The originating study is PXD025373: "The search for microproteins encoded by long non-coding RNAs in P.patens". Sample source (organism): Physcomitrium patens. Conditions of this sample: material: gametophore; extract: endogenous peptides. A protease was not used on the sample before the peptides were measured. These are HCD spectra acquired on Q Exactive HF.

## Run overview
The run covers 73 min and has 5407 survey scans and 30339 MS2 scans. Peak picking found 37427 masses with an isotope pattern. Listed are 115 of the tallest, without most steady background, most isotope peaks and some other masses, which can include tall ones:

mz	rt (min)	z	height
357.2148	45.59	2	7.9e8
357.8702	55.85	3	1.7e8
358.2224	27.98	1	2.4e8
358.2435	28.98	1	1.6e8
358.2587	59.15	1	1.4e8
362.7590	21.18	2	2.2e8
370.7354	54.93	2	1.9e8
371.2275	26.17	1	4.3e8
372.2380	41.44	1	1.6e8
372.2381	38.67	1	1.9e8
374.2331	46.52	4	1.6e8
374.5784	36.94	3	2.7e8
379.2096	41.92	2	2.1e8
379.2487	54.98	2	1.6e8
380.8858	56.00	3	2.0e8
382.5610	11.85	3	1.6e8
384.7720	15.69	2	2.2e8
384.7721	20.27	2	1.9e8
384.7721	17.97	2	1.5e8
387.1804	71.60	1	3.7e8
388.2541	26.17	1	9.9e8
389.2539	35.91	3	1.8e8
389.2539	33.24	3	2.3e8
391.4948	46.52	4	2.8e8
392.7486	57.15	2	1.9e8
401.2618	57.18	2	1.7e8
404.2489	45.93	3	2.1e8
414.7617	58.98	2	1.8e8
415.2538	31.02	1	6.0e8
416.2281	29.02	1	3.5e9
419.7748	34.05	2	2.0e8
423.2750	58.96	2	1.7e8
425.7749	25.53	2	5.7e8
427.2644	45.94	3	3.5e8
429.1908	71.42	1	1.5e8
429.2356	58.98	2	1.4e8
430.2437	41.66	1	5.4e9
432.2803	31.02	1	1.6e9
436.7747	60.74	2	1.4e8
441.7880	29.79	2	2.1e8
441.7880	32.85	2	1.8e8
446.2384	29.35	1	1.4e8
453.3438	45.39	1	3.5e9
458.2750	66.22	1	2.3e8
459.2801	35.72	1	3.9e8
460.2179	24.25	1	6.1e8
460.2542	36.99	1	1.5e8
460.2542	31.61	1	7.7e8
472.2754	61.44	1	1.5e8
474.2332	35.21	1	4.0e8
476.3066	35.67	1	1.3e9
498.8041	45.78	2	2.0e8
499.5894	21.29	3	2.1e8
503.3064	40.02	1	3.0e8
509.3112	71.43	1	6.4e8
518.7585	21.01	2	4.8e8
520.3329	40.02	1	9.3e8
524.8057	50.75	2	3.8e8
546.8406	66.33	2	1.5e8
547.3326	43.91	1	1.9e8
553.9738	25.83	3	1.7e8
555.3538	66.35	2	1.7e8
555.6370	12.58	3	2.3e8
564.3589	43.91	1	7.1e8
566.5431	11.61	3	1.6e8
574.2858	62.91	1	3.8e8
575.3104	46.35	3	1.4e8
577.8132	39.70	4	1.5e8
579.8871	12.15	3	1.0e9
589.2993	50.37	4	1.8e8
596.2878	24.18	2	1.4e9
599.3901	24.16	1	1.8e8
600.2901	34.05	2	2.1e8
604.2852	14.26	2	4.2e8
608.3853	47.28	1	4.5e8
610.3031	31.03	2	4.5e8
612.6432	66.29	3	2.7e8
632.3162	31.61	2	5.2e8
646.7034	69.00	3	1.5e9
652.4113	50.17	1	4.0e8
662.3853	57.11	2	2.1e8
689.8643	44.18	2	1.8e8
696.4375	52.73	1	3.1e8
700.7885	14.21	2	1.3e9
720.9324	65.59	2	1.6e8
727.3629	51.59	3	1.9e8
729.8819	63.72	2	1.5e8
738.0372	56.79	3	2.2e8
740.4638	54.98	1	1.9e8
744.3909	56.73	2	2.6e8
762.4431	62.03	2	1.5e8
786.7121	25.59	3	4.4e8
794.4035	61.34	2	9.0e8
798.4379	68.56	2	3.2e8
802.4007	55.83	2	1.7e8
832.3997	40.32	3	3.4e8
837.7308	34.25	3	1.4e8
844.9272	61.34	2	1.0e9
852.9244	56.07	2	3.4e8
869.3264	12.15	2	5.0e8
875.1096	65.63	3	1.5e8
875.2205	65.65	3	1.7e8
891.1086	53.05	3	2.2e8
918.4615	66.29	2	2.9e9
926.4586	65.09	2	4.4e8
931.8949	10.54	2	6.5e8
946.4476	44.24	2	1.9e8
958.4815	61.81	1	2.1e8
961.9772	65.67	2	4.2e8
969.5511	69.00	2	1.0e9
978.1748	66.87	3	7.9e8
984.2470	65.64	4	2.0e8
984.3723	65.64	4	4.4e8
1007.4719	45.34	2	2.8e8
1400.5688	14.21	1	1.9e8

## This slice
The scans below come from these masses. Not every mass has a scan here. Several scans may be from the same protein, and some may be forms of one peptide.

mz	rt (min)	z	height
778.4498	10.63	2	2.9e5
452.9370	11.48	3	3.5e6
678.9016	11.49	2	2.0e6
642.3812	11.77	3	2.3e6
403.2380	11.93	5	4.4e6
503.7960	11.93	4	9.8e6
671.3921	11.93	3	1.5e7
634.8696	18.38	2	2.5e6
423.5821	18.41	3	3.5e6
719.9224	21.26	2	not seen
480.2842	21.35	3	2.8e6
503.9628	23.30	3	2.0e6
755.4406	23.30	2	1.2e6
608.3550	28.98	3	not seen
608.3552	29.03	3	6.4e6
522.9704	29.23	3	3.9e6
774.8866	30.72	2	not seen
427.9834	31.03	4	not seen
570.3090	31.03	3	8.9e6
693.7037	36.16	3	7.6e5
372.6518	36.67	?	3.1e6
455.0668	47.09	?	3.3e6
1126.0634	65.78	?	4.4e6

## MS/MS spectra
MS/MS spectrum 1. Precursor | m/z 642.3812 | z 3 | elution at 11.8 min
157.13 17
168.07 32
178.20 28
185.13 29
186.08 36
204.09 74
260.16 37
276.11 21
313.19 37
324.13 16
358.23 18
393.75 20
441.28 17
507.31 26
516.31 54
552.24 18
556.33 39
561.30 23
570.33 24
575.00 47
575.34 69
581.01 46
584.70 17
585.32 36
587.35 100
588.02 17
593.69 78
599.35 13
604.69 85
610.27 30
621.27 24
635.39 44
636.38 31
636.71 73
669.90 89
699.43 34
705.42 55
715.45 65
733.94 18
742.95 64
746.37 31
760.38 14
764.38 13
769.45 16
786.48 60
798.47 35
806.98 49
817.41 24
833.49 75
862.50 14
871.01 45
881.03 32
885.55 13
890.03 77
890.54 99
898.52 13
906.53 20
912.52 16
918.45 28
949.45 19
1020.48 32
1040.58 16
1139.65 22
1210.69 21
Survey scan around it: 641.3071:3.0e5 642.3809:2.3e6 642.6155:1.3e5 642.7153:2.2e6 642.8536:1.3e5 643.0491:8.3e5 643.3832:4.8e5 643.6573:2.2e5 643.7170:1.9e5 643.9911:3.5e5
Peak identities: [(157.13, "a(2)"), (185.13, "b(2)"), (260.16, "y(2)"), (313.19, "b(3)"), (358.23, "y(7)++"), (393.75, "y(8)++"), (441.28, "y(4)-H2O"), (507.31, "y(11)++"), (516.31, "y(5)"), (570.33, "b(12)++"), (581.01, "y(18)+++"), (587.35, "y(6)"), (604.69, "y(19)+++"), (635.39, "y(14)++"), (636.38, "precursor-H2O+++"), (636.71, "precursor-NH3+++"), (669.90, "b(14)++"), (699.43, "y(15)++"), (705.42, "b(15)++"), (715.45, "y(7)"), (742.95, "y(16)++"), (769.45, "b(17)++"), (786.48, "y(8)"), (798.47, "y(17)-NH3++"), (806.98, "y(17)++"), (833.49, "b(18)++"), (862.50, "y(18)-NH3++"), (871.01, "y(18)++"), (881.03, "b(19)-H2O++"), (885.55, "y(9)"), (890.03, "b(19)++"), (890.54, "b(19)++ 13C"), (906.53, "y(19)++"), (912.52, "b(9)"), (1040.58, "b(11)"), (1139.65, "b(12)"), (1210.69, "b(13)")]
Candidate: IAQQSKGAKGAVAKAGAKIQ
P(correct): 99%
Also possible: none found
Source protein: Uncharacterized protein (LOC112281944, A9RJU4)

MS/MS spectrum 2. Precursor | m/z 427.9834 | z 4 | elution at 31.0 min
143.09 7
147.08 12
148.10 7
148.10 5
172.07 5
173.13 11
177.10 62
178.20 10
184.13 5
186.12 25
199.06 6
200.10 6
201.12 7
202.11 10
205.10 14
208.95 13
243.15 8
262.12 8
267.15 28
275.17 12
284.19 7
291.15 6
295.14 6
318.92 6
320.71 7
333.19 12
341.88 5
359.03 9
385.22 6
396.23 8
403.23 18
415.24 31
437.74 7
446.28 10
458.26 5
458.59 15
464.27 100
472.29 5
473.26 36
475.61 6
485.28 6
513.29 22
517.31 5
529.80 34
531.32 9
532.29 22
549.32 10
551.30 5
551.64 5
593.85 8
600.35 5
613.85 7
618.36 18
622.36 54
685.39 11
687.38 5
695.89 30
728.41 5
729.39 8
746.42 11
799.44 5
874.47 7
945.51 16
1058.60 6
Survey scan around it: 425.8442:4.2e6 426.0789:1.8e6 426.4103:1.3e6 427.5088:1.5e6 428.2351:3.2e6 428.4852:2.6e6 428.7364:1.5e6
Peak identities: [(147.08, "y(2)"), (172.07, "b(3)"), (177.10, "internal GF-CO"), (186.12, "internal GK"), (200.10, "internal AQ"), (205.10, "internal GF"), (262.12, "internal GGF"), (267.15, "internal FF-CO"), (275.17, "y(3)"), (295.14, "internal FF"), (333.19, "internal FGK"), (385.22, "y(15)++++"), (396.23, "y(12)+++"), (403.23, "y(5)"), (415.24, "y(13)+++"), (437.74, "y(9)++"), (446.28, "internal FGKI"), (464.27, "y(14)+++"), (473.26, "y(10)++"), (513.29, "y(15)+++"), (529.80, "y(11)++"), (531.32, "y(6)"), (532.29, "y(16)+++"), (551.30, "y(17)+++"), (551.64, "y(17)+++ 13C"), (593.85, "y(12)++"), (600.35, "y(7)-H2O"), (613.85, "y(13)-NH3++"), (618.36, "y(7)"), (622.36, "y(13)++"), (687.38, "y(14)-NH3++"), (695.89, "y(14)++"), (728.41, "y(8)-H2O"), (729.39, "y(8)-NH3"), (746.42, "y(8)"), (874.47, "y(9)"), (945.51, "y(10)"), (1058.60, "y(11)")]
Candidate: GGGFFGKIAQQSKGAKGA
P(correct): 99%
Also possible: none found
Source protein: Uncharacterized protein (LOC112281944, A9RJU4)

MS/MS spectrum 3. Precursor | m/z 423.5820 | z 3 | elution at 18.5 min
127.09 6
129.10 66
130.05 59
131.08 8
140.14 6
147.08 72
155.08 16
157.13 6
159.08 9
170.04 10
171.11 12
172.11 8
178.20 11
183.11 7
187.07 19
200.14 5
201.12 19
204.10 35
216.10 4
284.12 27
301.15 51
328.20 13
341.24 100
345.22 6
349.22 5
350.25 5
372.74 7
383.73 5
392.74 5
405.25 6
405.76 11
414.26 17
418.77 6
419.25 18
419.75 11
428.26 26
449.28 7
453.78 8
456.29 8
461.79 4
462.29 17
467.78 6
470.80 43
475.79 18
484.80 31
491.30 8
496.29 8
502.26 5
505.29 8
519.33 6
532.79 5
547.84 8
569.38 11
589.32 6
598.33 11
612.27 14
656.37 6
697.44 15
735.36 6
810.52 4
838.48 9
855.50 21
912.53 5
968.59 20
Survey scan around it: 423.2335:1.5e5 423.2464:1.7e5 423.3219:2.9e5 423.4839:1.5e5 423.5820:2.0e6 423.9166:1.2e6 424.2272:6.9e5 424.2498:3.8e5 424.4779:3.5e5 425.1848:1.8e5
Peak identities: [(127.09, "internal PG-CO"), (130.05, "y(1)-NH3"), (131.08, "internal SA-CO"), (147.08, "y(1)"), (155.08, "internal PG"), (159.08, "internal SA"), (183.11, "b(2)-NH3"), (187.07, "y(2)-NH3"), (200.14, "b(2)"), (204.10, "y(2)"), (216.10, "internal QS"), (284.12, "y(3)-NH3"), (301.15, "y(3)"), (328.20, "b(4)"), (349.22, "b(7)++"), (383.73, "b(8)-H2O++"), (392.74, "b(8)++"), (419.25, "b(9)-H2O++"), (419.75, "b(9)-NH3++"), (428.26, "b(9)++"), (456.29, "b(5)"), (475.79, "b(10)-H2O++"), (484.80, "b(10)++"), (569.38, "b(6)"), (697.44, "b(7)"), (838.48, "b(9)-NH3"), (855.50, "b(9)"), (968.59, "b(10)")]
Candidate: KAGAKIQSALPGQ
P(correct): 99%
Also possible: none found
Source protein: Uncharacterized protein (LOC112281944, A9RJU4)

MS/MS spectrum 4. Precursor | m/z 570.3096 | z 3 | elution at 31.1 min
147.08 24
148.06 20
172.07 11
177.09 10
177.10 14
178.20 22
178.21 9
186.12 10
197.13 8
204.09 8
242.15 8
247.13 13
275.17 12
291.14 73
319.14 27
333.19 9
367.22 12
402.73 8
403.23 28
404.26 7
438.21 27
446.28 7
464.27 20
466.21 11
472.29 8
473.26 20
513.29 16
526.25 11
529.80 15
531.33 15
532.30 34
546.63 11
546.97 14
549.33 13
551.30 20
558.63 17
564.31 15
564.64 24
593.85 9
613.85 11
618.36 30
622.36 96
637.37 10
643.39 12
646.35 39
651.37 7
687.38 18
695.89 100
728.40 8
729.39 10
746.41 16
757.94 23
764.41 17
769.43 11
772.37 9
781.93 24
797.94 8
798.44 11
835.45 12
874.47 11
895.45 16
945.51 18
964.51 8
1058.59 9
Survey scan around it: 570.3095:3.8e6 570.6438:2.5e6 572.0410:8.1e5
Same neutral mass as scan 2, in a different charge state and at about the same time. Shared peaks include that scan's y(11), y(11)++, y(12)++, y(13)++, y(14)++, y(15)+++, y(16)+++ and y(17)+++.
Peak identities: [(147.08, "y(2)"), (172.07, "b(3)"), (186.12, "internal GK"), (275.17, "y(3)"), (291.14, "a(4)"), (319.14, "b(4)"), (333.19, "internal FGK"), (403.23, "y(5)"), (438.21, "a(5)"), (446.28, "internal FGKI"), (466.21, "b(5)"), (473.26, "y(10)++"), (513.29, "y(15)+++"), (529.80, "y(11)++"), (531.33, "y(6)"), (532.30, "y(16)+++"), (551.30, "y(17)+++"), (564.31, "precursor-H2O+++"), (564.64, "precursor-NH3+++"), (593.85, "y(12)++"), (613.85, "y(13)-NH3++"), (618.36, "y(7)"), (622.36, "y(13)++"), (687.38, "y(14)-NH3++"), (695.89, "y(14)++"), (728.40, "y(8)-H2O"), (729.39, "y(8)-NH3"), (746.41, "y(8)"), (764.41, "b(8)"), (769.43, "y(15)++"), (781.93, "b(16)++"), (797.94, "y(16)++"), (798.44, "y(16)++ 13C"), (835.45, "b(9)"), (874.47, "y(9)"), (945.51, "y(10)"), (1058.59, "y(11)")]
Candidate: GGGFFGKIAQQSKGAKGA
P(correct): 99%
Also possible: none found
Source protein: Uncharacterized protein (LOC112281944, A9RJU4)

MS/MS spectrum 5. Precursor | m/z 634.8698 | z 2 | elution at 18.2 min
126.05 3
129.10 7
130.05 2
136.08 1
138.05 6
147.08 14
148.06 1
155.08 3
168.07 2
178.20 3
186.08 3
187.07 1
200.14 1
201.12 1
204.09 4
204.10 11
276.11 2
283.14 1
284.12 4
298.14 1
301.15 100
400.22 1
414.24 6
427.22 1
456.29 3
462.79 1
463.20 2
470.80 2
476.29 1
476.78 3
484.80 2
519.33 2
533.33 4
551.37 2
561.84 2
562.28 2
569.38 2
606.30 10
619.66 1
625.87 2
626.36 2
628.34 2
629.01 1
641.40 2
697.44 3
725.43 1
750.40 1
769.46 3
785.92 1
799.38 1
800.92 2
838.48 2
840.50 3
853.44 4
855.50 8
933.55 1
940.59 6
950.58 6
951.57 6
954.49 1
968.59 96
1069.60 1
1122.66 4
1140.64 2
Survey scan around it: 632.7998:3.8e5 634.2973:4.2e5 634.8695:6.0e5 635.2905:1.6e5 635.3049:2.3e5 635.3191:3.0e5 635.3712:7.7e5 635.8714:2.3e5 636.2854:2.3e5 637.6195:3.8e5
The same neutral mass as scan 3, in a different charge state and at about the same time. Recurring here: scan 3's b(6), b(7), b(9), b(10), b(10)++, y(1), y(2) and y(3).
Peak identities: [(130.05, "y(1)-NH3"), (147.08, "y(1)"), (155.08, "internal PG"), (187.07, "y(2)-NH3"), (200.14, "b(2)"), (204.10, "y(2)"), (283.14, "y(3)-H2O"), (284.12, "y(3)-NH3"), (301.15, "y(3)"), (400.22, "internal IQSA"), (414.24, "y(4)"), (456.29, "b(5)"), (484.80, "b(10)++"), (533.33, "b(11)++"), (551.37, "b(6)-H2O"), (561.84, "b(12)++"), (569.38, "b(6)"), (625.87, "precursor-H2O++"), (626.36, "precursor-NH3++"), (697.44, "b(7)"), (838.48, "b(9)-NH3"), (855.50, "b(9)"), (940.59, "a(10)"), (950.58, "b(10)-H2O"), (951.57, "b(10)-NH3"), (968.59, "b(10)"), (1069.60, "y(11)"), (1122.66, "b(12)"), (1140.64, "y(12)")]
Candidate: KAGAKIQSALPGQ
P(correct): 99%
Also possible: none found
Source protein: Uncharacterized protein (LOC112281944, A9RJU4)

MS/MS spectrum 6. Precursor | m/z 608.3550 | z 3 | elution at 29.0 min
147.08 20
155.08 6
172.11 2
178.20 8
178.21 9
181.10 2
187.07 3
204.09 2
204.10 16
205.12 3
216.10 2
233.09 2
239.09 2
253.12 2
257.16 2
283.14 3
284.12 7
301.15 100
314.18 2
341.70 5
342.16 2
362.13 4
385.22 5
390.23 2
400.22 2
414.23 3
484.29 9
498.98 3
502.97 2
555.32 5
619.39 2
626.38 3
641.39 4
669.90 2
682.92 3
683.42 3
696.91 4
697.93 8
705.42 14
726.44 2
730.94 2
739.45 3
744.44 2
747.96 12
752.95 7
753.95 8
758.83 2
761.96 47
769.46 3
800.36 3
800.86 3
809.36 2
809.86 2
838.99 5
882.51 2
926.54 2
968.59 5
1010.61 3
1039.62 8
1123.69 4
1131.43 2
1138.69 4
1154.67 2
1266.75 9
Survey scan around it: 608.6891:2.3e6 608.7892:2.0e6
Against scan 5, this peptide measures about 554.32 Da heavier. The peaks in common include scan 5's y(1), y(2), y(3) and y(4). Moved by the same mass, divided by the ion's charge: that scan's b(5) to 1010.61 (b(12) here), b(6) to 1123.69 (b(13) here), b(10)++ to 761.96 (b(17)++ here), b(12)++ to 838.99 (b(19)++ here).
Peak identities: [(147.08, "y(1)"), (155.08, "internal PG"), (187.07, "y(2)-NH3"), (204.10, "y(2)"), (216.10, "internal QS"), (257.16, "b(3)"), (283.14, "y(3)-H2O"), (284.12, "y(3)-NH3"), (301.15, "y(3)"), (314.18, "b(4)"), (385.22, "b(5)"), (400.22, "internal IQSA"), (414.23, "y(4)"), (484.29, "b(6)"), (555.32, "b(7)"), (626.38, "b(14)++"), (669.90, "b(15)++"), (683.42, "b(8)"), (696.91, "b(16)-NH3++"), (705.42, "b(16)++"), (752.95, "b(17)-H2O++"), (761.96, "b(17)++"), (838.99, "b(19)++"), (882.51, "b(11)"), (1010.61, "b(12)"), (1123.69, "b(13)")]
Candidate: GAKGAVAKAGAKIQSALPGQ
P(correct): 99%
Also possible: none found
Source protein: Uncharacterized protein (LOC112281944, A9RJU4)

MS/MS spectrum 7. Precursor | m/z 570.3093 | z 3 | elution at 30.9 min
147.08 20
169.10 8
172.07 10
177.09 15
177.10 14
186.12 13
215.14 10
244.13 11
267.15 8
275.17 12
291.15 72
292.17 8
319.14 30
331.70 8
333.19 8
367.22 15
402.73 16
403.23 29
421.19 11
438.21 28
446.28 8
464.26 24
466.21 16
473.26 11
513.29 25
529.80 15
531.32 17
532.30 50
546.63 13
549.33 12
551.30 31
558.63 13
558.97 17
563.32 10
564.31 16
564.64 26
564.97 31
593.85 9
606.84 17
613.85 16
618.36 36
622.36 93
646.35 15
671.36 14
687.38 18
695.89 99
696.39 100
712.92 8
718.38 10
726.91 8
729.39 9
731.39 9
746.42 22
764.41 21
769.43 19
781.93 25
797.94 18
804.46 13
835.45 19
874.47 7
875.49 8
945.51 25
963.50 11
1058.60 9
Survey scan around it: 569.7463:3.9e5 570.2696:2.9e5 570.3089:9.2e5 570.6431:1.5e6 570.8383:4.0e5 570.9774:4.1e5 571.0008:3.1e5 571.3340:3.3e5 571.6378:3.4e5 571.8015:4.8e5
Same precursor as scan 4 and at about the same time. The peaks in common include that scan's y(12)++, y(13)++, y(14)++, y(15)++, y(15)+++, y(16)++, y(16)+++ and y(17)+++.
Peak identities: [(147.08, "y(2)"), (172.07, "b(3)"), (186.12, "internal GK"), (275.17, "y(3)"), (291.15, "a(4)"), (319.14, "b(4)"), (333.19, "internal FGK"), (403.23, "y(5)"), (438.21, "a(5)"), (446.28, "internal FGKI"), (466.21, "b(5)"), (473.26, "y(10)++"), (513.29, "y(15)+++"), (529.80, "y(11)++"), (531.32, "y(6)"), (532.30, "y(16)+++"), (551.30, "y(17)+++"), (564.31, "precursor-H2O+++"), (564.64, "precursor-NH3+++"), (564.97, "precursor-NH3+++ 13C"), (593.85, "y(12)++"), (613.85, "y(13)-NH3++"), (618.36, "y(7)"), (622.36, "y(13)++"), (687.38, "y(14)-NH3++"), (695.89, "y(14)++"), (696.39, "y(14)++ 13C"), (729.39, "y(8)-NH3"), (746.42, "y(8)"), (764.41, "b(8)"), (769.43, "y(15)++"), (781.93, "b(16)++"), (797.94, "y(16)++"), (835.45, "b(9)"), (874.47, "y(9)"), (945.51, "y(10)"), (963.50, "b(10)"), (1058.60, "y(11)")]
Candidate: GGGFFGKIAQQSKGAKGA
P(correct): 99%
Also possible: none found
Source protein: Uncharacterized protein (LOC112281944, A9RJU4)

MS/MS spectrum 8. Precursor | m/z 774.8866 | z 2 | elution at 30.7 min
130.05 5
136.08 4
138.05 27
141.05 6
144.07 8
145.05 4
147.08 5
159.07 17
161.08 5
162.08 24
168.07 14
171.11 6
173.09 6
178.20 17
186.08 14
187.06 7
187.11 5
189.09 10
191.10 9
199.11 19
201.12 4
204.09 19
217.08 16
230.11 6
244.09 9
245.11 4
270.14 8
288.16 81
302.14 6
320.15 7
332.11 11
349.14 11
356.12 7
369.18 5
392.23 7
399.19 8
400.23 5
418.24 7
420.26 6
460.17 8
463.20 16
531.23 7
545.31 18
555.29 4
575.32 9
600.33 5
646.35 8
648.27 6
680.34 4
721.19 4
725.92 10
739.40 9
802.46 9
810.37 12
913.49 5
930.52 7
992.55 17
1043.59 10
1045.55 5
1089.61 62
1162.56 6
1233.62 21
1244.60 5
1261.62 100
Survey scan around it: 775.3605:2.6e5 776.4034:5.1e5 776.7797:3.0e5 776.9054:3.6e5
Peak identities: [(171.11, "internal PT-CO"), (173.09, "y(2)-H2O"), (189.09, "a(2)"), (191.10, "y(2)"), (199.11, "internal PT"), (217.08, "b(2)"), (244.09, "internal DQ"), (270.14, "y(3)-H2O"), (288.16, "y(3)"), (332.11, "b(3)"), (460.17, "b(4)"), (545.31, "y(11)++"), (600.33, "y(12)-H2O++"), (739.40, "y(8)"), (810.37, "b(7)"), (992.55, "y(10)"), (1089.61, "y(11)"), (1162.56, "b(11)"), (1233.62, "a(12)"), (1261.62, "b(12)")]
Candidate: SEDQPPRPPTGVPTA
P(correct): 99%
Also possible: none found
Source protein: Nuclear transcription factor Y subunit (LOC112284647, A0A2K1KAU8)

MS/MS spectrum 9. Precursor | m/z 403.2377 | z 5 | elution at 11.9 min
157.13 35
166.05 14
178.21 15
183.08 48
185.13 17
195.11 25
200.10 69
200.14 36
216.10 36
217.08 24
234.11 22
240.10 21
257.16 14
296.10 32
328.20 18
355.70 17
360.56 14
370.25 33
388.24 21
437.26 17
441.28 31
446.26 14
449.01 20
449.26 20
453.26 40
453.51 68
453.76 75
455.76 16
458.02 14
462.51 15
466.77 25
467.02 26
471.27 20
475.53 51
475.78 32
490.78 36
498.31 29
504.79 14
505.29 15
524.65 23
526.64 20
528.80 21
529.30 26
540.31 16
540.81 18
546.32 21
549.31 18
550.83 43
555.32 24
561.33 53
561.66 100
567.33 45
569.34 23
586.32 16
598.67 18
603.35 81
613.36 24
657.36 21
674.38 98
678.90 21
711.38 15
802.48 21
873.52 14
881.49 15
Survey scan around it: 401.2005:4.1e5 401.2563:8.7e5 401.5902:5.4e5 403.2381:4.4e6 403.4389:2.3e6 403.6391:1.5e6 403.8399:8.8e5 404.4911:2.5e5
Relative to scan 1, this peptide measures about 87.03 Da heavier. The peaks in common include scan 1's b(2). Moved by the same mass, divided by the ion's charge: that scan's y(5) to 603.35 (y(6) here), y(6) to 674.38 (y(7) here), y(7) to 802.48 (y(8) here), y(8) to 873.52 (y(9) here), y(8)++ to 437.26 (y(9)++ here).
Peak identities: [(157.13, "a(2)"), (185.13, "b(2)"), (200.10, "internal AGA"), (216.10, "y(2)-H2O"), (217.08, "y(2)-NH3"), (234.11, "y(2)"), (257.16, "internal KGA"), (328.20, "internal AKGA"), (370.25, "internal KIQ"), (437.26, "y(9)++"), (441.28, "internal AKIQ"), (524.65, "y(17)+++"), (529.30, "y(5)-NH3"), (546.32, "y(5)"), (550.83, "y(12)++"), (561.33, "b(12)-H2O++"), (567.33, "y(18)+++"), (586.32, "y(6)-NH3"), (603.35, "y(6)"), (657.36, "y(7)-NH3"), (674.38, "y(7)"), (678.90, "y(15)++"), (802.48, "y(8)"), (873.52, "y(9)")]
Candidate: IAQQSKGAKGAVAKAGAKIQS
P(correct): 99%
Also possible: none found
Source protein: Uncharacterized protein (LOC112281944, A9RJU4)

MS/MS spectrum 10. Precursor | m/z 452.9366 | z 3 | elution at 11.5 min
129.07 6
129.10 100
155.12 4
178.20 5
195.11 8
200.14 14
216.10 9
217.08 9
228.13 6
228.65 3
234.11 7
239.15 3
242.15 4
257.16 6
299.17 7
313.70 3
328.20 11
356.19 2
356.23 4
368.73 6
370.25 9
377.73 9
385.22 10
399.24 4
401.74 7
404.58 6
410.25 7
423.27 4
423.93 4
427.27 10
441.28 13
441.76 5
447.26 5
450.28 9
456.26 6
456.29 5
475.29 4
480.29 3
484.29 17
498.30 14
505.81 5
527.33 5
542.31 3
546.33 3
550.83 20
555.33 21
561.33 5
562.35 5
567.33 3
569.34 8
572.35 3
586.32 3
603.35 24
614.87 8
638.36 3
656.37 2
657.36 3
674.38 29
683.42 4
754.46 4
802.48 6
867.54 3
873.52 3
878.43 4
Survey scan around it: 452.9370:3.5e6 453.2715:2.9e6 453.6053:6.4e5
Relative to scan 6, the neutral mass is about 466.26 Da lighter. Recurring here: that scan's b(3), b(5), b(6), b(7) and b(8).
Peak identities: [(129.07, "b(2)"), (200.14, "internal AK"), (216.10, "y(2)-H2O"), (217.08, "y(2)-NH3"), (228.13, "internal GAV"), (234.11, "y(2)"), (239.15, "b(3)-H2O"), (242.15, "internal IQ"), (257.16, "b(3)"), (299.17, "internal GAVA"), (328.20, "internal AKGA"), (356.23, "internal KGAV"), (368.73, "b(9)-H2O++"), (370.25, "internal KIQ"), (377.73, "b(9)++"), (385.22, "b(5)"), (401.74, "y(8)++"), (410.25, "y(13)+++"), (441.28, "internal AKIQ"), (441.76, "b(11)++"), (447.26, "precursor-NH3+++"), (456.29, "a(6)"), (475.29, "y(4)"), (484.29, "b(6)"), (505.81, "b(12)++"), (527.33, "a(7)"), (542.31, "y(12)-NH3++"), (546.33, "y(5)"), (550.83, "y(12)++"), (555.33, "b(7)"), (562.35, "b(13)++"), (586.32, "y(6)-NH3"), (603.35, "y(6)"), (614.87, "y(13)++"), (656.37, "y(7)-H2O"), (657.36, "y(7)-NH3"), (674.38, "y(7)"), (683.42, "b(8)"), (754.46, "b(9)"), (802.48, "y(8)"), (873.52, "y(9)")]
Candidate: GAKGAVAKAGAKIQS
P(correct): 99%
Also possible: none found
Source protein: Uncharacterized protein (LOC112281944, A9RJU4)

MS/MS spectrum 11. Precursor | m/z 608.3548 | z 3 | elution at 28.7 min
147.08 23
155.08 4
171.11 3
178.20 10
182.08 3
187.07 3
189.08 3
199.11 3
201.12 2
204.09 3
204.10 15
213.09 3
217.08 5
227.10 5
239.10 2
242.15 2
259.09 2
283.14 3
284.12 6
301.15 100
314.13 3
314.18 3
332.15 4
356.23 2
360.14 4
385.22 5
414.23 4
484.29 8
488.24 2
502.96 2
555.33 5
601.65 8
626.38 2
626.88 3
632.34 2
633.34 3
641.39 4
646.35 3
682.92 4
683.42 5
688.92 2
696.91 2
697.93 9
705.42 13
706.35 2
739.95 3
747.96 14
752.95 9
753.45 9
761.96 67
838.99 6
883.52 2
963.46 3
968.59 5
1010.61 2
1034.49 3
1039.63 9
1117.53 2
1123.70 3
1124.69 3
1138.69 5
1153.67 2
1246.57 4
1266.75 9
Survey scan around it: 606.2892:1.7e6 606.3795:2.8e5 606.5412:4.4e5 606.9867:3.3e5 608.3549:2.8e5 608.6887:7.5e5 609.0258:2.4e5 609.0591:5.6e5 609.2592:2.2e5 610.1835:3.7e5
The same precursor as scan 6 and at about the same time. Recurring here: scan 6's b(14)++, b(16)++, b(17)++, b(19)++, y(1), y(2), y(3) and y(4).
Peak identities: [(147.08, "y(1)"), (155.08, "internal PG"), (171.11, "internal AV"), (187.07, "y(2)-NH3"), (204.10, "y(2)"), (242.15, "internal IQ"), (283.14, "y(3)-H2O"), (284.12, "y(3)-NH3"), (301.15, "y(3)"), (314.18, "b(4)"), (356.23, "internal KGAV"), (385.22, "b(5)"), (414.23, "y(4)"), (484.29, "b(6)"), (555.33, "b(7)"), (626.38, "b(14)++"), (626.88, "b(14)++ 13C"), (683.42, "b(8)"), (696.91, "b(16)-NH3++"), (705.42, "b(16)++"), (752.95, "b(17)-H2O++"), (753.45, "b(17)-NH3++"), (761.96, "b(17)++"), (838.99, "b(19)++"), (883.52, "y(19)++"), (1010.61, "b(12)"), (1123.70, "b(13)")]
Candidate: GAKGAVAKAGAKIQSALPGQ
P(correct): 99%
Also possible: none found
Source protein: Uncharacterized protein (LOC112281944, A9RJU4)

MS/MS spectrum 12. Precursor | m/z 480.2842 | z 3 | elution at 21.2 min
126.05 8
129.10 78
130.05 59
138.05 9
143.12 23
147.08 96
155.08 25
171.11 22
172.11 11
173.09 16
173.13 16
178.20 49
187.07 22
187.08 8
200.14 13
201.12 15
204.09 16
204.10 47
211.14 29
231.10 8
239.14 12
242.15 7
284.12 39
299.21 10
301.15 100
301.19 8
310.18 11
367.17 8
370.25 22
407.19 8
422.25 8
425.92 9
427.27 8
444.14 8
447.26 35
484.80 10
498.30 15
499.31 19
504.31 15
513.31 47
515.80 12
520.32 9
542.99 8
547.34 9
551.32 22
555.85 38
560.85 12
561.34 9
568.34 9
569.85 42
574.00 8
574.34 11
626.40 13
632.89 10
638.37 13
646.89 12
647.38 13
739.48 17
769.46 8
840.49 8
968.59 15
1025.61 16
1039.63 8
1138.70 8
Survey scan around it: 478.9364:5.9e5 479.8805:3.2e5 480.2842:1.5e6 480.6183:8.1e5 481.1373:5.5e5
Compared with scan 5, the neutral mass is about 170.11 Da heavier. Shared peaks include that scan's y(1), y(2) and y(3). Moved by the same mass: scan 5's b(2) to 370.25 (b(4) here), b(5) to 626.40 (b(7) here), b(6) to 739.48 (b(8) here), b(9) to 1025.61 (b(11) here), b(10) to 1138.70 (b(12) here).
Peak identities: [(130.05, "y(1)-NH3"), (143.12, "a(2)"), (147.08, "y(1)"), (155.08, "internal PG"), (171.11, "b(2)"), (187.07, "y(2)-NH3"), (200.14, "internal AK"), (204.10, "y(2)"), (211.14, "internal LP"), (242.15, "internal IQ"), (284.12, "y(3)-NH3"), (299.21, "b(3)"), (301.15, "y(3)"), (370.25, "b(4)"), (427.27, "b(5)"), (447.26, "y(14)+++"), (498.30, "b(6)"), (504.31, "b(11)-H2O++"), (513.31, "b(11)++"), (560.85, "b(12)-H2O++"), (561.34, "b(12)-NH3++"), (569.85, "b(12)++"), (626.40, "b(7)"), (638.37, "b(14)-NH3++"), (646.89, "b(14)++"), (739.48, "b(8)"), (1025.61, "b(11)"), (1138.70, "b(12)")]
Candidate: VAKAGAKIQSALPGQ
P(correct): 99%
Also possible: none found
Source protein: Uncharacterized protein (LOC112281944, A9RJU4)

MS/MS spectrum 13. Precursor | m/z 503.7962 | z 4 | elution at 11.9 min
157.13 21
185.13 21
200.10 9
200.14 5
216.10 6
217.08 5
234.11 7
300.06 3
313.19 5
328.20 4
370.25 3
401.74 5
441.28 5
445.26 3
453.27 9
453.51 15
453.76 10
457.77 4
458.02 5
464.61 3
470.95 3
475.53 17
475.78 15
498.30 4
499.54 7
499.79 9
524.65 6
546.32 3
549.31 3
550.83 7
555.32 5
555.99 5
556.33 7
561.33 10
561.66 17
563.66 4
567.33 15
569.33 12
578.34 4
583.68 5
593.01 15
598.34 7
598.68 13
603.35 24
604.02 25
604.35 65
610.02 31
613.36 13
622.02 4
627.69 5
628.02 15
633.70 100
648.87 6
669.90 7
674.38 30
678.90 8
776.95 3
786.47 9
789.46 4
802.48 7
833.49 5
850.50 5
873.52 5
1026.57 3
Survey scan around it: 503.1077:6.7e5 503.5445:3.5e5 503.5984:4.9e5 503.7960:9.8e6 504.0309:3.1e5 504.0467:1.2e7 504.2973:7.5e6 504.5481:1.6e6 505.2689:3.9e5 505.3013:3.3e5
The same neutral mass as scan 9, at another charge and at about the same time. Recurring here: that scan's y(6), y(7), y(8), y(9), y(12)++, y(15)++, y(17)+++ and y(18)+++.
Peak identities: [(157.13, "a(2)"), (185.13, "b(2)"), (200.10, "internal AQ"), (200.14, "internal AK"), (216.10, "y(2)-H2O"), (217.08, "y(2)-NH3"), (234.11, "y(2)"), (313.19, "b(3)"), (328.20, "internal AKGA"), (370.25, "internal KIQ"), (401.74, "y(8)++"), (441.28, "internal AKIQ"), (457.77, "y(19)++++"), (458.02, "y(19)++++ 13C"), (475.53, "y(20)++++"), (475.78, "y(20)++++ 13C"), (499.54, "precursor-NH3++++"), (499.79, "precursor-NH3++++ 13C"), (524.65, "y(17)+++"), (546.32, "y(5)"), (550.83, "y(12)++"), (555.99, "b(18)+++"), (556.33, "b(18)+++ 13C"), (561.33, "b(12)-H2O++"), (567.33, "y(18)+++"), (603.35, "y(6)"), (610.02, "y(19)+++"), (633.70, "y(20)+++"), (669.90, "b(14)++"), (674.38, "y(7)"), (678.90, "y(15)++"), (786.47, "y(17)++"), (802.48, "y(8)"), (833.49, "b(18)++"), (850.50, "y(18)++"), (873.52, "y(9)")]
Candidate: IAQQSKGAKGAVAKAGAKIQS
P(correct): 99%
Also possible: none found
Source protein: Uncharacterized protein (LOC112281944, A9RJU4)

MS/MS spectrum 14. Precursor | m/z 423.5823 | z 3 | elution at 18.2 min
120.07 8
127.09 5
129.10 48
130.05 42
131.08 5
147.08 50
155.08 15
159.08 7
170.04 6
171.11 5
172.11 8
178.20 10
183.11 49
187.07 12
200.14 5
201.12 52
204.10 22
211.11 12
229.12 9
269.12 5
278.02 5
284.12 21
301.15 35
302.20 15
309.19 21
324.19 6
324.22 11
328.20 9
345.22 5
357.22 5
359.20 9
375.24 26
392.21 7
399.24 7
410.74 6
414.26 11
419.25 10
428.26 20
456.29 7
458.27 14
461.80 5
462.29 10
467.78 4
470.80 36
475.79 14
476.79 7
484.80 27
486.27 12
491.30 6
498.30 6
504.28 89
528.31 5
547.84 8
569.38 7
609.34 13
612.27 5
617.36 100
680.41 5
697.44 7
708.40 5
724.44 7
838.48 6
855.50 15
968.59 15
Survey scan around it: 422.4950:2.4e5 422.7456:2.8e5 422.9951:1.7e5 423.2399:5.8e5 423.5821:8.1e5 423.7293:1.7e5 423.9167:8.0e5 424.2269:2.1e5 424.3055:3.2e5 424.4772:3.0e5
Same neutral mass as scan 5, at another charge and at about the same time. The peaks in common include scan 5's b(6), b(7), b(9), b(10), b(10)++, y(1), y(2) and y(3).
Peak identities: [(130.05, "y(1)-NH3"), (147.08, "y(1)"), (183.11, "b(2)-NH3"), (187.07, "y(2)-NH3"), (200.14, "b(2)"), (204.10, "y(2)"), (284.12, "y(3)-NH3"), (301.15, "y(3)"), (328.20, "b(4)"), (419.25, "b(9)-H2O++"), (428.26, "b(9)++"), (456.29, "b(5)"), (475.79, "b(10)-H2O++"), (484.80, "b(10)++"), (569.38, "b(6)"), (680.41, "b(7)-NH3"), (697.44, "b(7)"), (838.48, "b(9)-NH3"), (855.50, "b(9)"), (968.59, "b(10)")]
Candidate: KAGAKIQSALPGQ
P(correct): 99%
Also possible: none found
Source protein: Uncharacterized protein (LOC112281944, A9RJU4)

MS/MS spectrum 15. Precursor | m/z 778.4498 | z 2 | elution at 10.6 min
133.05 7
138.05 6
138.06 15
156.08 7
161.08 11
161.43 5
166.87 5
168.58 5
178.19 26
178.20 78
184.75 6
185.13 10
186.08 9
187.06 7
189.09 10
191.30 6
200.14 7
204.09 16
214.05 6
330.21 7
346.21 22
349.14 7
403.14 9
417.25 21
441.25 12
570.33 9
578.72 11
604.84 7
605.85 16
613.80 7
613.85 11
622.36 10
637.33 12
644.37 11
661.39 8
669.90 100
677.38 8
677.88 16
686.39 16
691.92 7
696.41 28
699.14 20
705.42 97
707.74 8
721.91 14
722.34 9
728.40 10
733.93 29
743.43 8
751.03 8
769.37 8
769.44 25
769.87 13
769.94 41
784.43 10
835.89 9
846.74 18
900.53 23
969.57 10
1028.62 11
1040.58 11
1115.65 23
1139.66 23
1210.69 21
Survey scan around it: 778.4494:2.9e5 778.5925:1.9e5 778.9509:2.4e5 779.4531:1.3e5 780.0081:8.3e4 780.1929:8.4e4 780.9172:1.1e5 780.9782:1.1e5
Against scan 1, the neutral mass is about 369.24 Da lighter. Shared peaks include that scan's b(2), b(11), b(12), b(12)++, b(13), b(14)++ and b(15)++. Shifted by that mass, divided by the ion's charge: that scan's y(7) to 346.21 (y(4) here), y(8) to 417.25 (y(5) here), y(17)++ to 622.36 (y(14)++ here), y(18)++ to 686.39 (y(15)++ here), y(19)++ to 721.91 (y(16)++ here).
Peak identities: [(185.13, "b(2)"), (200.14, "internal AK"), (346.21, "y(4)"), (417.25, "y(5)"), (441.25, "b(4)"), (570.33, "b(12)++"), (605.85, "b(13)++"), (613.85, "y(14)-NH3++"), (622.36, "y(14)++"), (644.37, "y(8)"), (661.39, "b(14)-NH3++"), (669.90, "b(14)++"), (677.38, "y(15)-H2O++"), (677.88, "y(15)-NH3++"), (686.39, "y(15)++"), (696.41, "b(15)-H2O++"), (705.42, "b(15)++"), (721.91, "y(16)++"), (733.93, "b(16)++"), (769.44, "precursor-H2O++"), (769.94, "precursor-NH3++"), (784.43, "b(8)"), (900.53, "y(11)"), (1028.62, "y(12)"), (1040.58, "b(11)"), (1115.65, "y(13)"), (1139.66, "b(12)"), (1210.69, "b(13)")]
Candidate: IAQQSKGAKGAVAKAGA
P(correct): 99%
Also possible: none found
Source protein: Uncharacterized protein (LOC112281944, A9RJU4)

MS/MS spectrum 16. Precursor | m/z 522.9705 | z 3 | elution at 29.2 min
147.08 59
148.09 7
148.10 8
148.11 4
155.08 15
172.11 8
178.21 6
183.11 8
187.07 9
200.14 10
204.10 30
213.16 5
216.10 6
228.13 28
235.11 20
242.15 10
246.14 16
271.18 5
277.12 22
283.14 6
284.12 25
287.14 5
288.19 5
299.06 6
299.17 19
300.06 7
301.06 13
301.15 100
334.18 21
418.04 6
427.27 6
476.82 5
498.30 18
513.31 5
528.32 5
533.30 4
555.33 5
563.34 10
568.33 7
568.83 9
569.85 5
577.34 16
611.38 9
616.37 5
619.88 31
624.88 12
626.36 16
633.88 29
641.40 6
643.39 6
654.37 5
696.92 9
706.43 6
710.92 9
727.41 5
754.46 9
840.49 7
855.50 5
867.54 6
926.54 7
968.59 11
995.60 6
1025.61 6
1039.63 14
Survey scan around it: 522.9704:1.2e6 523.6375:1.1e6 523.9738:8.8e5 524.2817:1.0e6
Compared with scan 12, the neutral mass is about 128.06 Da heavier. Shared peaks include scan 12's y(1), y(2) and y(3). Moved by the same mass: scan 12's b(2) to 299.17 (b(4) here), b(3) to 427.27 (b(5) here), b(4) to 498.30 (b(6) here), b(5) to 555.33 (b(7) here), b(6) to 626.36 (b(8) here).
Peak identities: [(147.08, "y(1)"), (155.08, "internal PG"), (187.07, "y(2)-NH3"), (200.14, "a(3)"), (204.10, "y(2)"), (216.10, "internal QS"), (228.13, "b(3)"), (242.15, "internal IQ"), (271.18, "a(4)"), (283.14, "y(3)-H2O"), (284.12, "y(3)-NH3"), (287.14, "internal QSA"), (299.17, "b(4)"), (301.15, "y(3)"), (427.27, "b(5)"), (498.30, "b(6)"), (555.33, "b(7)"), (568.33, "b(13)-H2O++"), (568.83, "b(13)-NH3++"), (577.34, "b(13)++"), (624.88, "b(14)-H2O++"), (626.36, "b(8)"), (633.88, "b(14)++"), (710.92, "b(16)++"), (754.46, "b(9)"), (867.54, "b(10)"), (995.60, "b(11)")]
Candidate: GAVAKAGAKIQSALPGQ
P(correct): 99%
Also possible: none found
Source protein: Uncharacterized protein (LOC112281944, A9RJU4)

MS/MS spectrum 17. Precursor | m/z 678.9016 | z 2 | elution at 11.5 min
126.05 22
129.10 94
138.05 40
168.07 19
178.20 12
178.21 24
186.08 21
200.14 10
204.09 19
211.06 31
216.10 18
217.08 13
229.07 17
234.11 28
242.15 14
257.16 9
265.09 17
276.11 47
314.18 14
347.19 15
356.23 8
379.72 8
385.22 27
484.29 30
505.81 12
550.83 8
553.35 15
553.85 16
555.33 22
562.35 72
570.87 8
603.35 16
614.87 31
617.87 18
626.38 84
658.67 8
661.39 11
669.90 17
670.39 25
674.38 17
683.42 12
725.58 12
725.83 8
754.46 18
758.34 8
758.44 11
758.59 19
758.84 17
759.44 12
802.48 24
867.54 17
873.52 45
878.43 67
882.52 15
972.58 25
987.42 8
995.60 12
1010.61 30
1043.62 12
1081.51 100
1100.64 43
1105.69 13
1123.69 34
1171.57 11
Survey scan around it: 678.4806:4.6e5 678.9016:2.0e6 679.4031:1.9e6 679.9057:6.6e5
The same neutral mass as scan 10, at another charge and at about the same time. Recurring here: scan 10's b(13)++, y(2), y(6), y(7), y(8), y(9), y(12)++ and y(13)++.
Peak identities: [(200.14, "internal AK"), (216.10, "y(2)-H2O"), (217.08, "y(2)-NH3"), (234.11, "y(2)"), (242.15, "internal IQ"), (257.16, "b(3)"), (314.18, "b(4)"), (347.19, "y(3)"), (356.23, "internal KGAV"), (385.22, "b(5)"), (484.29, "b(6)"), (505.81, "b(12)++"), (550.83, "y(12)++"), (553.35, "b(13)-H2O++"), (553.85, "b(13)-H2O++ 13C"), (555.33, "b(7)"), (562.35, "b(13)++"), (603.35, "y(6)"), (614.87, "y(13)++"), (617.87, "b(14)-NH3++"), (626.38, "b(14)++"), (669.90, "precursor-H2O++"), (670.39, "precursor-NH3++"), (674.38, "y(7)"), (683.42, "b(8)"), (754.46, "b(9)"), (802.48, "y(8)"), (873.52, "y(9)"), (882.52, "b(11)"), (972.58, "y(10)"), (1010.61, "b(12)"), (1043.62, "y(11)"), (1100.64, "y(12)"), (1105.69, "b(13)-H2O"), (1123.69, "b(13)")]
Candidate: GAKGAVAKAGAKIQS
P(correct): 99%
Also possible: none found
Source protein: Uncharacterized protein (LOC112281944, A9RJU4)

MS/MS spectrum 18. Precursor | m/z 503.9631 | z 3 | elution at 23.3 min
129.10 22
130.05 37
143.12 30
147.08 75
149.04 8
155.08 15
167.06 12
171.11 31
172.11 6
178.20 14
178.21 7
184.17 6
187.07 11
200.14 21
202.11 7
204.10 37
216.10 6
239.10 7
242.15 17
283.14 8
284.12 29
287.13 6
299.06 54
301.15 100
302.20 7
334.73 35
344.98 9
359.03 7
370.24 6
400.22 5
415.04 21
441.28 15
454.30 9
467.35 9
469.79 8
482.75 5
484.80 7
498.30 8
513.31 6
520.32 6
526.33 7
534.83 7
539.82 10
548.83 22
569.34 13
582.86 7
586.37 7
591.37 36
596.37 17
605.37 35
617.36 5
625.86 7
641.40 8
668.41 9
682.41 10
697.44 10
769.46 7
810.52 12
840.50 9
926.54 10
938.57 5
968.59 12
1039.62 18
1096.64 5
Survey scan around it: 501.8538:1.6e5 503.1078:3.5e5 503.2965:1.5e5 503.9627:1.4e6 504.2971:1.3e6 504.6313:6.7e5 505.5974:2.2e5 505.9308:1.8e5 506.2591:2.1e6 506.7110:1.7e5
Compared with scan 16, the neutral mass is about 57.02 Da lighter. Recurring here: that scan's y(1), y(2) and y(3). Moved by the same mass: that scan's b(3) to 171.11 (b(2) here), b(4) to 242.15 (b(3) here), b(5) to 370.24 (b(4) here), b(6) to 441.28 (b(5) here), b(7) to 498.30 (b(6) here).
Peak identities: [(130.05, "y(1)-NH3"), (143.12, "a(2)"), (147.08, "y(1)"), (155.08, "internal PG"), (171.11, "b(2)"), (187.07, "y(2)-NH3"), (200.14, "internal AK"), (204.10, "y(2)"), (216.10, "internal QS"), (242.15, "b(3)"), (283.14, "y(3)-H2O"), (284.12, "y(3)-NH3"), (287.13, "internal QSA"), (301.15, "y(3)"), (370.24, "b(4)"), (400.22, "internal IQSA"), (441.28, "b(5)"), (469.79, "b(10)++"), (498.30, "b(6)"), (513.31, "b(11)++"), (539.82, "b(12)-H2O++"), (548.83, "b(12)++"), (569.34, "b(7)"), (596.37, "b(13)-H2O++"), (605.37, "b(13)++"), (625.86, "y(13)-H2O++"), (682.41, "b(15)++"), (697.44, "b(8)"), (810.52, "b(9)"), (938.57, "b(10)"), (1096.64, "b(12)")]
Candidate: AVAKAGAKIQSALPGQ
P(correct): 99%
Also possible: none found
Source protein: Uncharacterized protein (LOC112281944, A9RJU4)

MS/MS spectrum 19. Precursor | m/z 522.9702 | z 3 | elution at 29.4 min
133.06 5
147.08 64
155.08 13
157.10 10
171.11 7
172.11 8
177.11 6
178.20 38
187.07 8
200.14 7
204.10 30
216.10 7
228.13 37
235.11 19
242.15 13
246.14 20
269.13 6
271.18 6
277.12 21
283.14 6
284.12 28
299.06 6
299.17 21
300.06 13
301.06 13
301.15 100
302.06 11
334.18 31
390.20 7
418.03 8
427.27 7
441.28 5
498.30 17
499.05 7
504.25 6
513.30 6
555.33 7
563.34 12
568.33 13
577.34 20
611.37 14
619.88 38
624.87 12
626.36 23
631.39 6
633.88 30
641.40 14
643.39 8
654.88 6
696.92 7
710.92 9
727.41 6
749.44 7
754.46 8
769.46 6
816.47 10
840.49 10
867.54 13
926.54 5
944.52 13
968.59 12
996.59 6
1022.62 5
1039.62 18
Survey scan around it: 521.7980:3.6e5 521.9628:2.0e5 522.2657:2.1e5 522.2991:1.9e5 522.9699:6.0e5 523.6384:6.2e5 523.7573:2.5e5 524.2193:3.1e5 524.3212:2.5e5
Same precursor as scan 16 and at about the same time. Shared peaks include that scan's b(9), b(10), b(13)++, b(14)++, b(16)++, y(1), y(2) and y(3).
Peak identities: [(147.08, "y(1)"), (155.08, "internal PG"), (171.11, "internal AV"), (187.07, "y(2)-NH3"), (200.14, "a(3)"), (204.10, "y(2)"), (216.10, "internal QS"), (228.13, "b(3)"), (242.15, "internal IQ"), (271.18, "a(4)"), (283.14, "y(3)-H2O"), (284.12, "y(3)-NH3"), (299.17, "b(4)"), (301.15, "y(3)"), (427.27, "b(5)"), (441.28, "internal AKIQ"), (498.30, "b(6)"), (555.33, "b(7)"), (568.33, "b(13)-H2O++"), (577.34, "b(13)++"), (624.87, "b(14)-H2O++"), (626.36, "b(8)"), (633.88, "b(14)++"), (710.92, "b(16)++"), (754.46, "b(9)"), (867.54, "b(10)")]
Candidate: GAVAKAGAKIQSALPGQ
P(correct): 99%
Also possible: none found
Source protein: Uncharacterized protein (LOC112281944, A9RJU4)

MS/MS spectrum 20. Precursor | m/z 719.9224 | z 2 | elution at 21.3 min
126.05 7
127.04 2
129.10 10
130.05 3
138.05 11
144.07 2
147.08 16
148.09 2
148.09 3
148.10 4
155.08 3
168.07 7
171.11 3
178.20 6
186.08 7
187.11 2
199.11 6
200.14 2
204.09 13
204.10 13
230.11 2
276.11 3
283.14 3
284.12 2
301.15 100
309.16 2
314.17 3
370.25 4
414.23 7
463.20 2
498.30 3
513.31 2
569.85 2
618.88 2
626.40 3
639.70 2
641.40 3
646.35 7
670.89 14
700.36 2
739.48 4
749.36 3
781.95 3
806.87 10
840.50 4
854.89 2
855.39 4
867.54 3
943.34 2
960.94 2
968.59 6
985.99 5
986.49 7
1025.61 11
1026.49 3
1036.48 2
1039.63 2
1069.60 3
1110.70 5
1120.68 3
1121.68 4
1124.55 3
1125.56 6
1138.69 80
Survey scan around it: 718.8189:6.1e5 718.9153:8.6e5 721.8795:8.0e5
Same neutral mass as scan 12, in a different charge state and at about the same time. Shared peaks include that scan's b(8), b(11), b(11)++, b(12), b(12)++, y(1), y(2) and y(3).
Peak identities: [(130.05, "y(1)-NH3"), (147.08, "y(1)"), (155.08, "internal PG"), (171.11, "b(2)"), (200.14, "internal AK"), (204.10, "y(2)"), (283.14, "y(3)-H2O"), (284.12, "y(3)-NH3"), (301.15, "y(3)"), (370.25, "b(4)"), (414.23, "y(4)"), (498.30, "b(6)"), (513.31, "b(11)++"), (569.85, "b(12)++"), (626.40, "b(7)"), (700.36, "y(7)"), (739.48, "b(8)"), (867.54, "b(9)"), (1025.61, "b(11)"), (1069.60, "y(11)"), (1110.70, "a(12)"), (1120.68, "b(12)-H2O"), (1121.68, "b(12)-NH3"), (1138.69, "b(12)")]
Candidate: VAKAGAKIQSALPGQ
P(correct): 99%
Also possible: none found
Source protein: Uncharacterized protein (LOC112281944, A9RJU4)

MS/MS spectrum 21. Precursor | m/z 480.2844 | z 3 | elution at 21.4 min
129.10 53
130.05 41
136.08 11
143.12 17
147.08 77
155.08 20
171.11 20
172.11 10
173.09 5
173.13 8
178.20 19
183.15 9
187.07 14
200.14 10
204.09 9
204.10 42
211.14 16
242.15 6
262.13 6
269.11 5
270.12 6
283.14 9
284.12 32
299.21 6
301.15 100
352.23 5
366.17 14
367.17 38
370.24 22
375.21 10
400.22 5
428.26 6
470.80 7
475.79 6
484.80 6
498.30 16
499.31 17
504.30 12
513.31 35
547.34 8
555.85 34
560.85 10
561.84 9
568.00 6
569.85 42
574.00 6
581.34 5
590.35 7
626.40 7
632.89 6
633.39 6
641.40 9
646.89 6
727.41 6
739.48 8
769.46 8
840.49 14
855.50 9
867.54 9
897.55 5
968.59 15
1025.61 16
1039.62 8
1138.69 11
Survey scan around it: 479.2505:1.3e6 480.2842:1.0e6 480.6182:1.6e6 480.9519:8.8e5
The same precursor as scan 12 and at about the same time. The peaks in common include scan 12's b(11), b(11)++, b(12), b(12)++, b(14)++, y(1), y(2) and y(3).
Peak identities: [(130.05, "y(1)-NH3"), (143.12, "a(2)"), (147.08, "y(1)"), (155.08, "internal PG"), (171.11, "b(2)"), (183.15, "internal LP-CO"), (187.07, "y(2)-NH3"), (200.14, "internal AK"), (204.10, "y(2)"), (211.14, "internal LP"), (242.15, "internal IQ"), (283.14, "y(3)-H2O"), (284.12, "y(3)-NH3"), (299.21, "b(3)"), (301.15, "y(3)"), (352.23, "b(4)-H2O"), (370.24, "b(4)"), (400.22, "internal IQSA"), (498.30, "b(6)"), (504.30, "b(11)-H2O++"), (513.31, "b(11)++"), (560.85, "b(12)-H2O++"), (569.85, "b(12)++"), (626.40, "b(7)"), (646.89, "b(14)++"), (739.48, "b(8)"), (867.54, "b(9)"), (1025.61, "b(11)"), (1138.69, "b(12)")]
Candidate: VAKAGAKIQSALPGQ
P(correct): 99%
Also possible: none found
Source protein: Uncharacterized protein (LOC112281944, A9RJU4)

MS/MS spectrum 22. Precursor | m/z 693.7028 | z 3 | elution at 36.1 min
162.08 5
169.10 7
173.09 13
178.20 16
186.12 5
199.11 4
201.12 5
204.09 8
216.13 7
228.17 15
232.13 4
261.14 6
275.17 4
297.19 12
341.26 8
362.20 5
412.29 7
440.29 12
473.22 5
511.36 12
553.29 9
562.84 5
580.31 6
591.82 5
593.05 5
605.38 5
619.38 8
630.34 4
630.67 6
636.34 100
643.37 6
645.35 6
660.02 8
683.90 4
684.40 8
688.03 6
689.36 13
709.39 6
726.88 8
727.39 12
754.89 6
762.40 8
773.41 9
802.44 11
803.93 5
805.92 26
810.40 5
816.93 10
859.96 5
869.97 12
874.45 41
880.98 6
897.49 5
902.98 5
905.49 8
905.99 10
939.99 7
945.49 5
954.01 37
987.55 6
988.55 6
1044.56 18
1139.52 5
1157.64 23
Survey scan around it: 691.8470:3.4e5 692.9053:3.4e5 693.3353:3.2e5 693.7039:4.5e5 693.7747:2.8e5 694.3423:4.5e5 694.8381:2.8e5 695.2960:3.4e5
Peak identities: [(173.09, "b(2)"), (275.17, "y(3)"), (297.19, "internal PAK"), (362.20, "y(4)"), (636.34, "y(20)+++"), (660.02, "y(21)+++"), (688.03, "precursor-NH3+++"), (689.36, "y(7)"), (726.88, "y(15)++"), (762.40, "y(16)++"), (802.44, "y(8)"), (805.92, "y(17)++"), (869.97, "y(18)++"), (902.98, "b(19)++"), (905.49, "y(19)++"), (905.99, "y(19)++ 13C"), (945.49, "b(11)"), (954.01, "y(20)++"), (987.55, "y(10)"), (988.55, "y(10) 13C")]
Candidate: TAPAKSAGGGFFGKIAQQSKGA
P(correct): 99%
Also possible: none found
Source protein: Uncharacterized protein (LOC112281944, A9RJU4)

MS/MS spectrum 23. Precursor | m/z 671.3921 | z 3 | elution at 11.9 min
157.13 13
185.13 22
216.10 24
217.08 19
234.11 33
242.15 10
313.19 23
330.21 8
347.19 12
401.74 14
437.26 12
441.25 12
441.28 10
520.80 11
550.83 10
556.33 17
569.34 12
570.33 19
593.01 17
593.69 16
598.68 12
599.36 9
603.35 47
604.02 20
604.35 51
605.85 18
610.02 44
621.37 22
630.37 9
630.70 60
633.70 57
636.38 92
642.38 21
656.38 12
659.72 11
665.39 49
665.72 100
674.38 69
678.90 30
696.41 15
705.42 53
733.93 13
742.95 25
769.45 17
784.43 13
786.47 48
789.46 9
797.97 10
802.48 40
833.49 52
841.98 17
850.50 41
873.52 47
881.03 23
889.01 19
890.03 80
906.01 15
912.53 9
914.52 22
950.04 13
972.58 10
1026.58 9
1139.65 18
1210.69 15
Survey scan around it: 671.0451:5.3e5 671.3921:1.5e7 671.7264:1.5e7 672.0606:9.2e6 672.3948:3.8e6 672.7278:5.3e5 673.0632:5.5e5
Same neutral mass as scan 13, in a different charge state and at about the same time. The peaks in common include that scan's y(8)++, y(9), y(12)++, y(15)++, y(17)++, y(18)++, y(19)+++ and y(20)+++.
Peak identities: [(157.13, "a(2)"), (185.13, "b(2)"), (216.10, "y(2)-H2O"), (217.08, "y(2)-NH3"), (234.11, "y(2)"), (242.15, "internal IQ"), (313.19, "b(3)"), (347.19, "y(3)"), (401.74, "y(8)++"), (437.26, "y(9)++"), (441.25, "b(4)"), (441.28, "internal AKIQ"), (520.80, "b(11)++"), (550.83, "y(12)++"), (570.33, "b(12)++"), (603.35, "y(6)"), (605.85, "b(13)++"), (610.02, "y(19)+++"), (633.70, "y(20)+++"), (656.38, "b(6)"), (665.39, "precursor-H2O+++"), (665.72, "precursor-NH3+++"), (674.38, "y(7)"), (678.90, "y(15)++"), (696.41, "b(15)-H2O++"), (705.42, "b(15)++"), (733.93, "b(16)++"), (742.95, "y(16)++"), (769.45, "b(17)++"), (784.43, "b(8)"), (786.47, "y(17)++"), (802.48, "y(8)"), (833.49, "b(18)++"), (841.98, "y(18)-NH3++"), (850.50, "y(18)++"), (873.52, "y(9)"), (881.03, "b(19)-H2O++"), (890.03, "b(19)++"), (906.01, "y(19)-NH3++"), (912.53, "b(9)"), (914.52, "y(19)++"), (950.04, "y(20)++"), (972.58, "y(10)"), (1139.65, "b(12)"), (1210.69, "b(13)")]
Candidate: IAQQSKGAKGAVAKAGAKIQS
P(correct): 99%
Also possible: none found
Source protein: Uncharacterized protein (LOC112281944, A9RJU4)

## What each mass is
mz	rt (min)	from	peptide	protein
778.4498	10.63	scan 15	IAQQSKGAKGAVAKAGA	Uncharacterized protein (A9RJU4)
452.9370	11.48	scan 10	GAKGAVAKAGAKIQS	Uncharacterized protein (A9RJU4)
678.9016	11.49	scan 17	GAKGAVAKAGAKIQS	Uncharacterized protein (A9RJU4)
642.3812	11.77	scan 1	IAQQSKGAKGAVAKAGAKIQ	Uncharacterized protein (A9RJU4)
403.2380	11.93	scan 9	IAQQSKGAKGAVAKAGAKIQS	Uncharacterized protein (A9RJU4)
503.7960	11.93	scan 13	IAQQSKGAKGAVAKAGAKIQS	Uncharacterized protein (A9RJU4)
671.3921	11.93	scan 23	IAQQSKGAKGAVAKAGAKIQS	Uncharacterized protein (A9RJU4)
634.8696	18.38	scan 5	KAGAKIQSALPGQ	Uncharacterized protein (A9RJU4)
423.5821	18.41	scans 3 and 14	KAGAKIQSALPGQ	Uncharacterized protein (A9RJU4)
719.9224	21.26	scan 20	VAKAGAKIQSALPGQ	Uncharacterized protein (A9RJU4)
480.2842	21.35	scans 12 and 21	VAKAGAKIQSALPGQ	Uncharacterized protein (A9RJU4)
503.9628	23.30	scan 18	AVAKAGAKIQSALPGQ	Uncharacterized protein (A9RJU4)
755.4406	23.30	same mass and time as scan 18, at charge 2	AVAKAGAKIQSALPGQ	Uncharacterized protein (A9RJU4)
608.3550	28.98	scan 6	GAKGAVAKAGAKIQSALPGQ	Uncharacterized protein (A9RJU4)
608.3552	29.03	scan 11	GAKGAVAKAGAKIQSALPGQ	Uncharacterized protein (A9RJU4)
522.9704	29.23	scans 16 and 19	GAVAKAGAKIQSALPGQ	Uncharacterized protein (A9RJU4)
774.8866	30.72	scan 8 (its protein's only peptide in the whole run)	SEDQPPRPPTGVPTA	Nuclear transcription factor Y subunit (A0A2K1KAU8) (rests on one peptide)
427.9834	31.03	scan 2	GGGFFGKIAQQSKGAKGA	Uncharacterized protein (A9RJU4)
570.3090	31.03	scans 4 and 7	GGGFFGKIAQQSKGAKGA	Uncharacterized protein (A9RJU4)
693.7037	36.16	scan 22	TAPAKSAGGGFFGKIAQQSKGA	Uncharacterized protein (A9RJU4)
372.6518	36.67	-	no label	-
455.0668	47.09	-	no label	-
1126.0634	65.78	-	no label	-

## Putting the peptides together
- Scans 1, 2, 3, 4, 5, 6, 7, 9, 10, 11, 12, 13, 14, 15, 16, 17, 18, 19, 20, 21, 22 and 23: 11 peptides of Uncharacterized protein (LOC112281944, A9RJU4). These scans cover residues 240-279 of its 279 residues.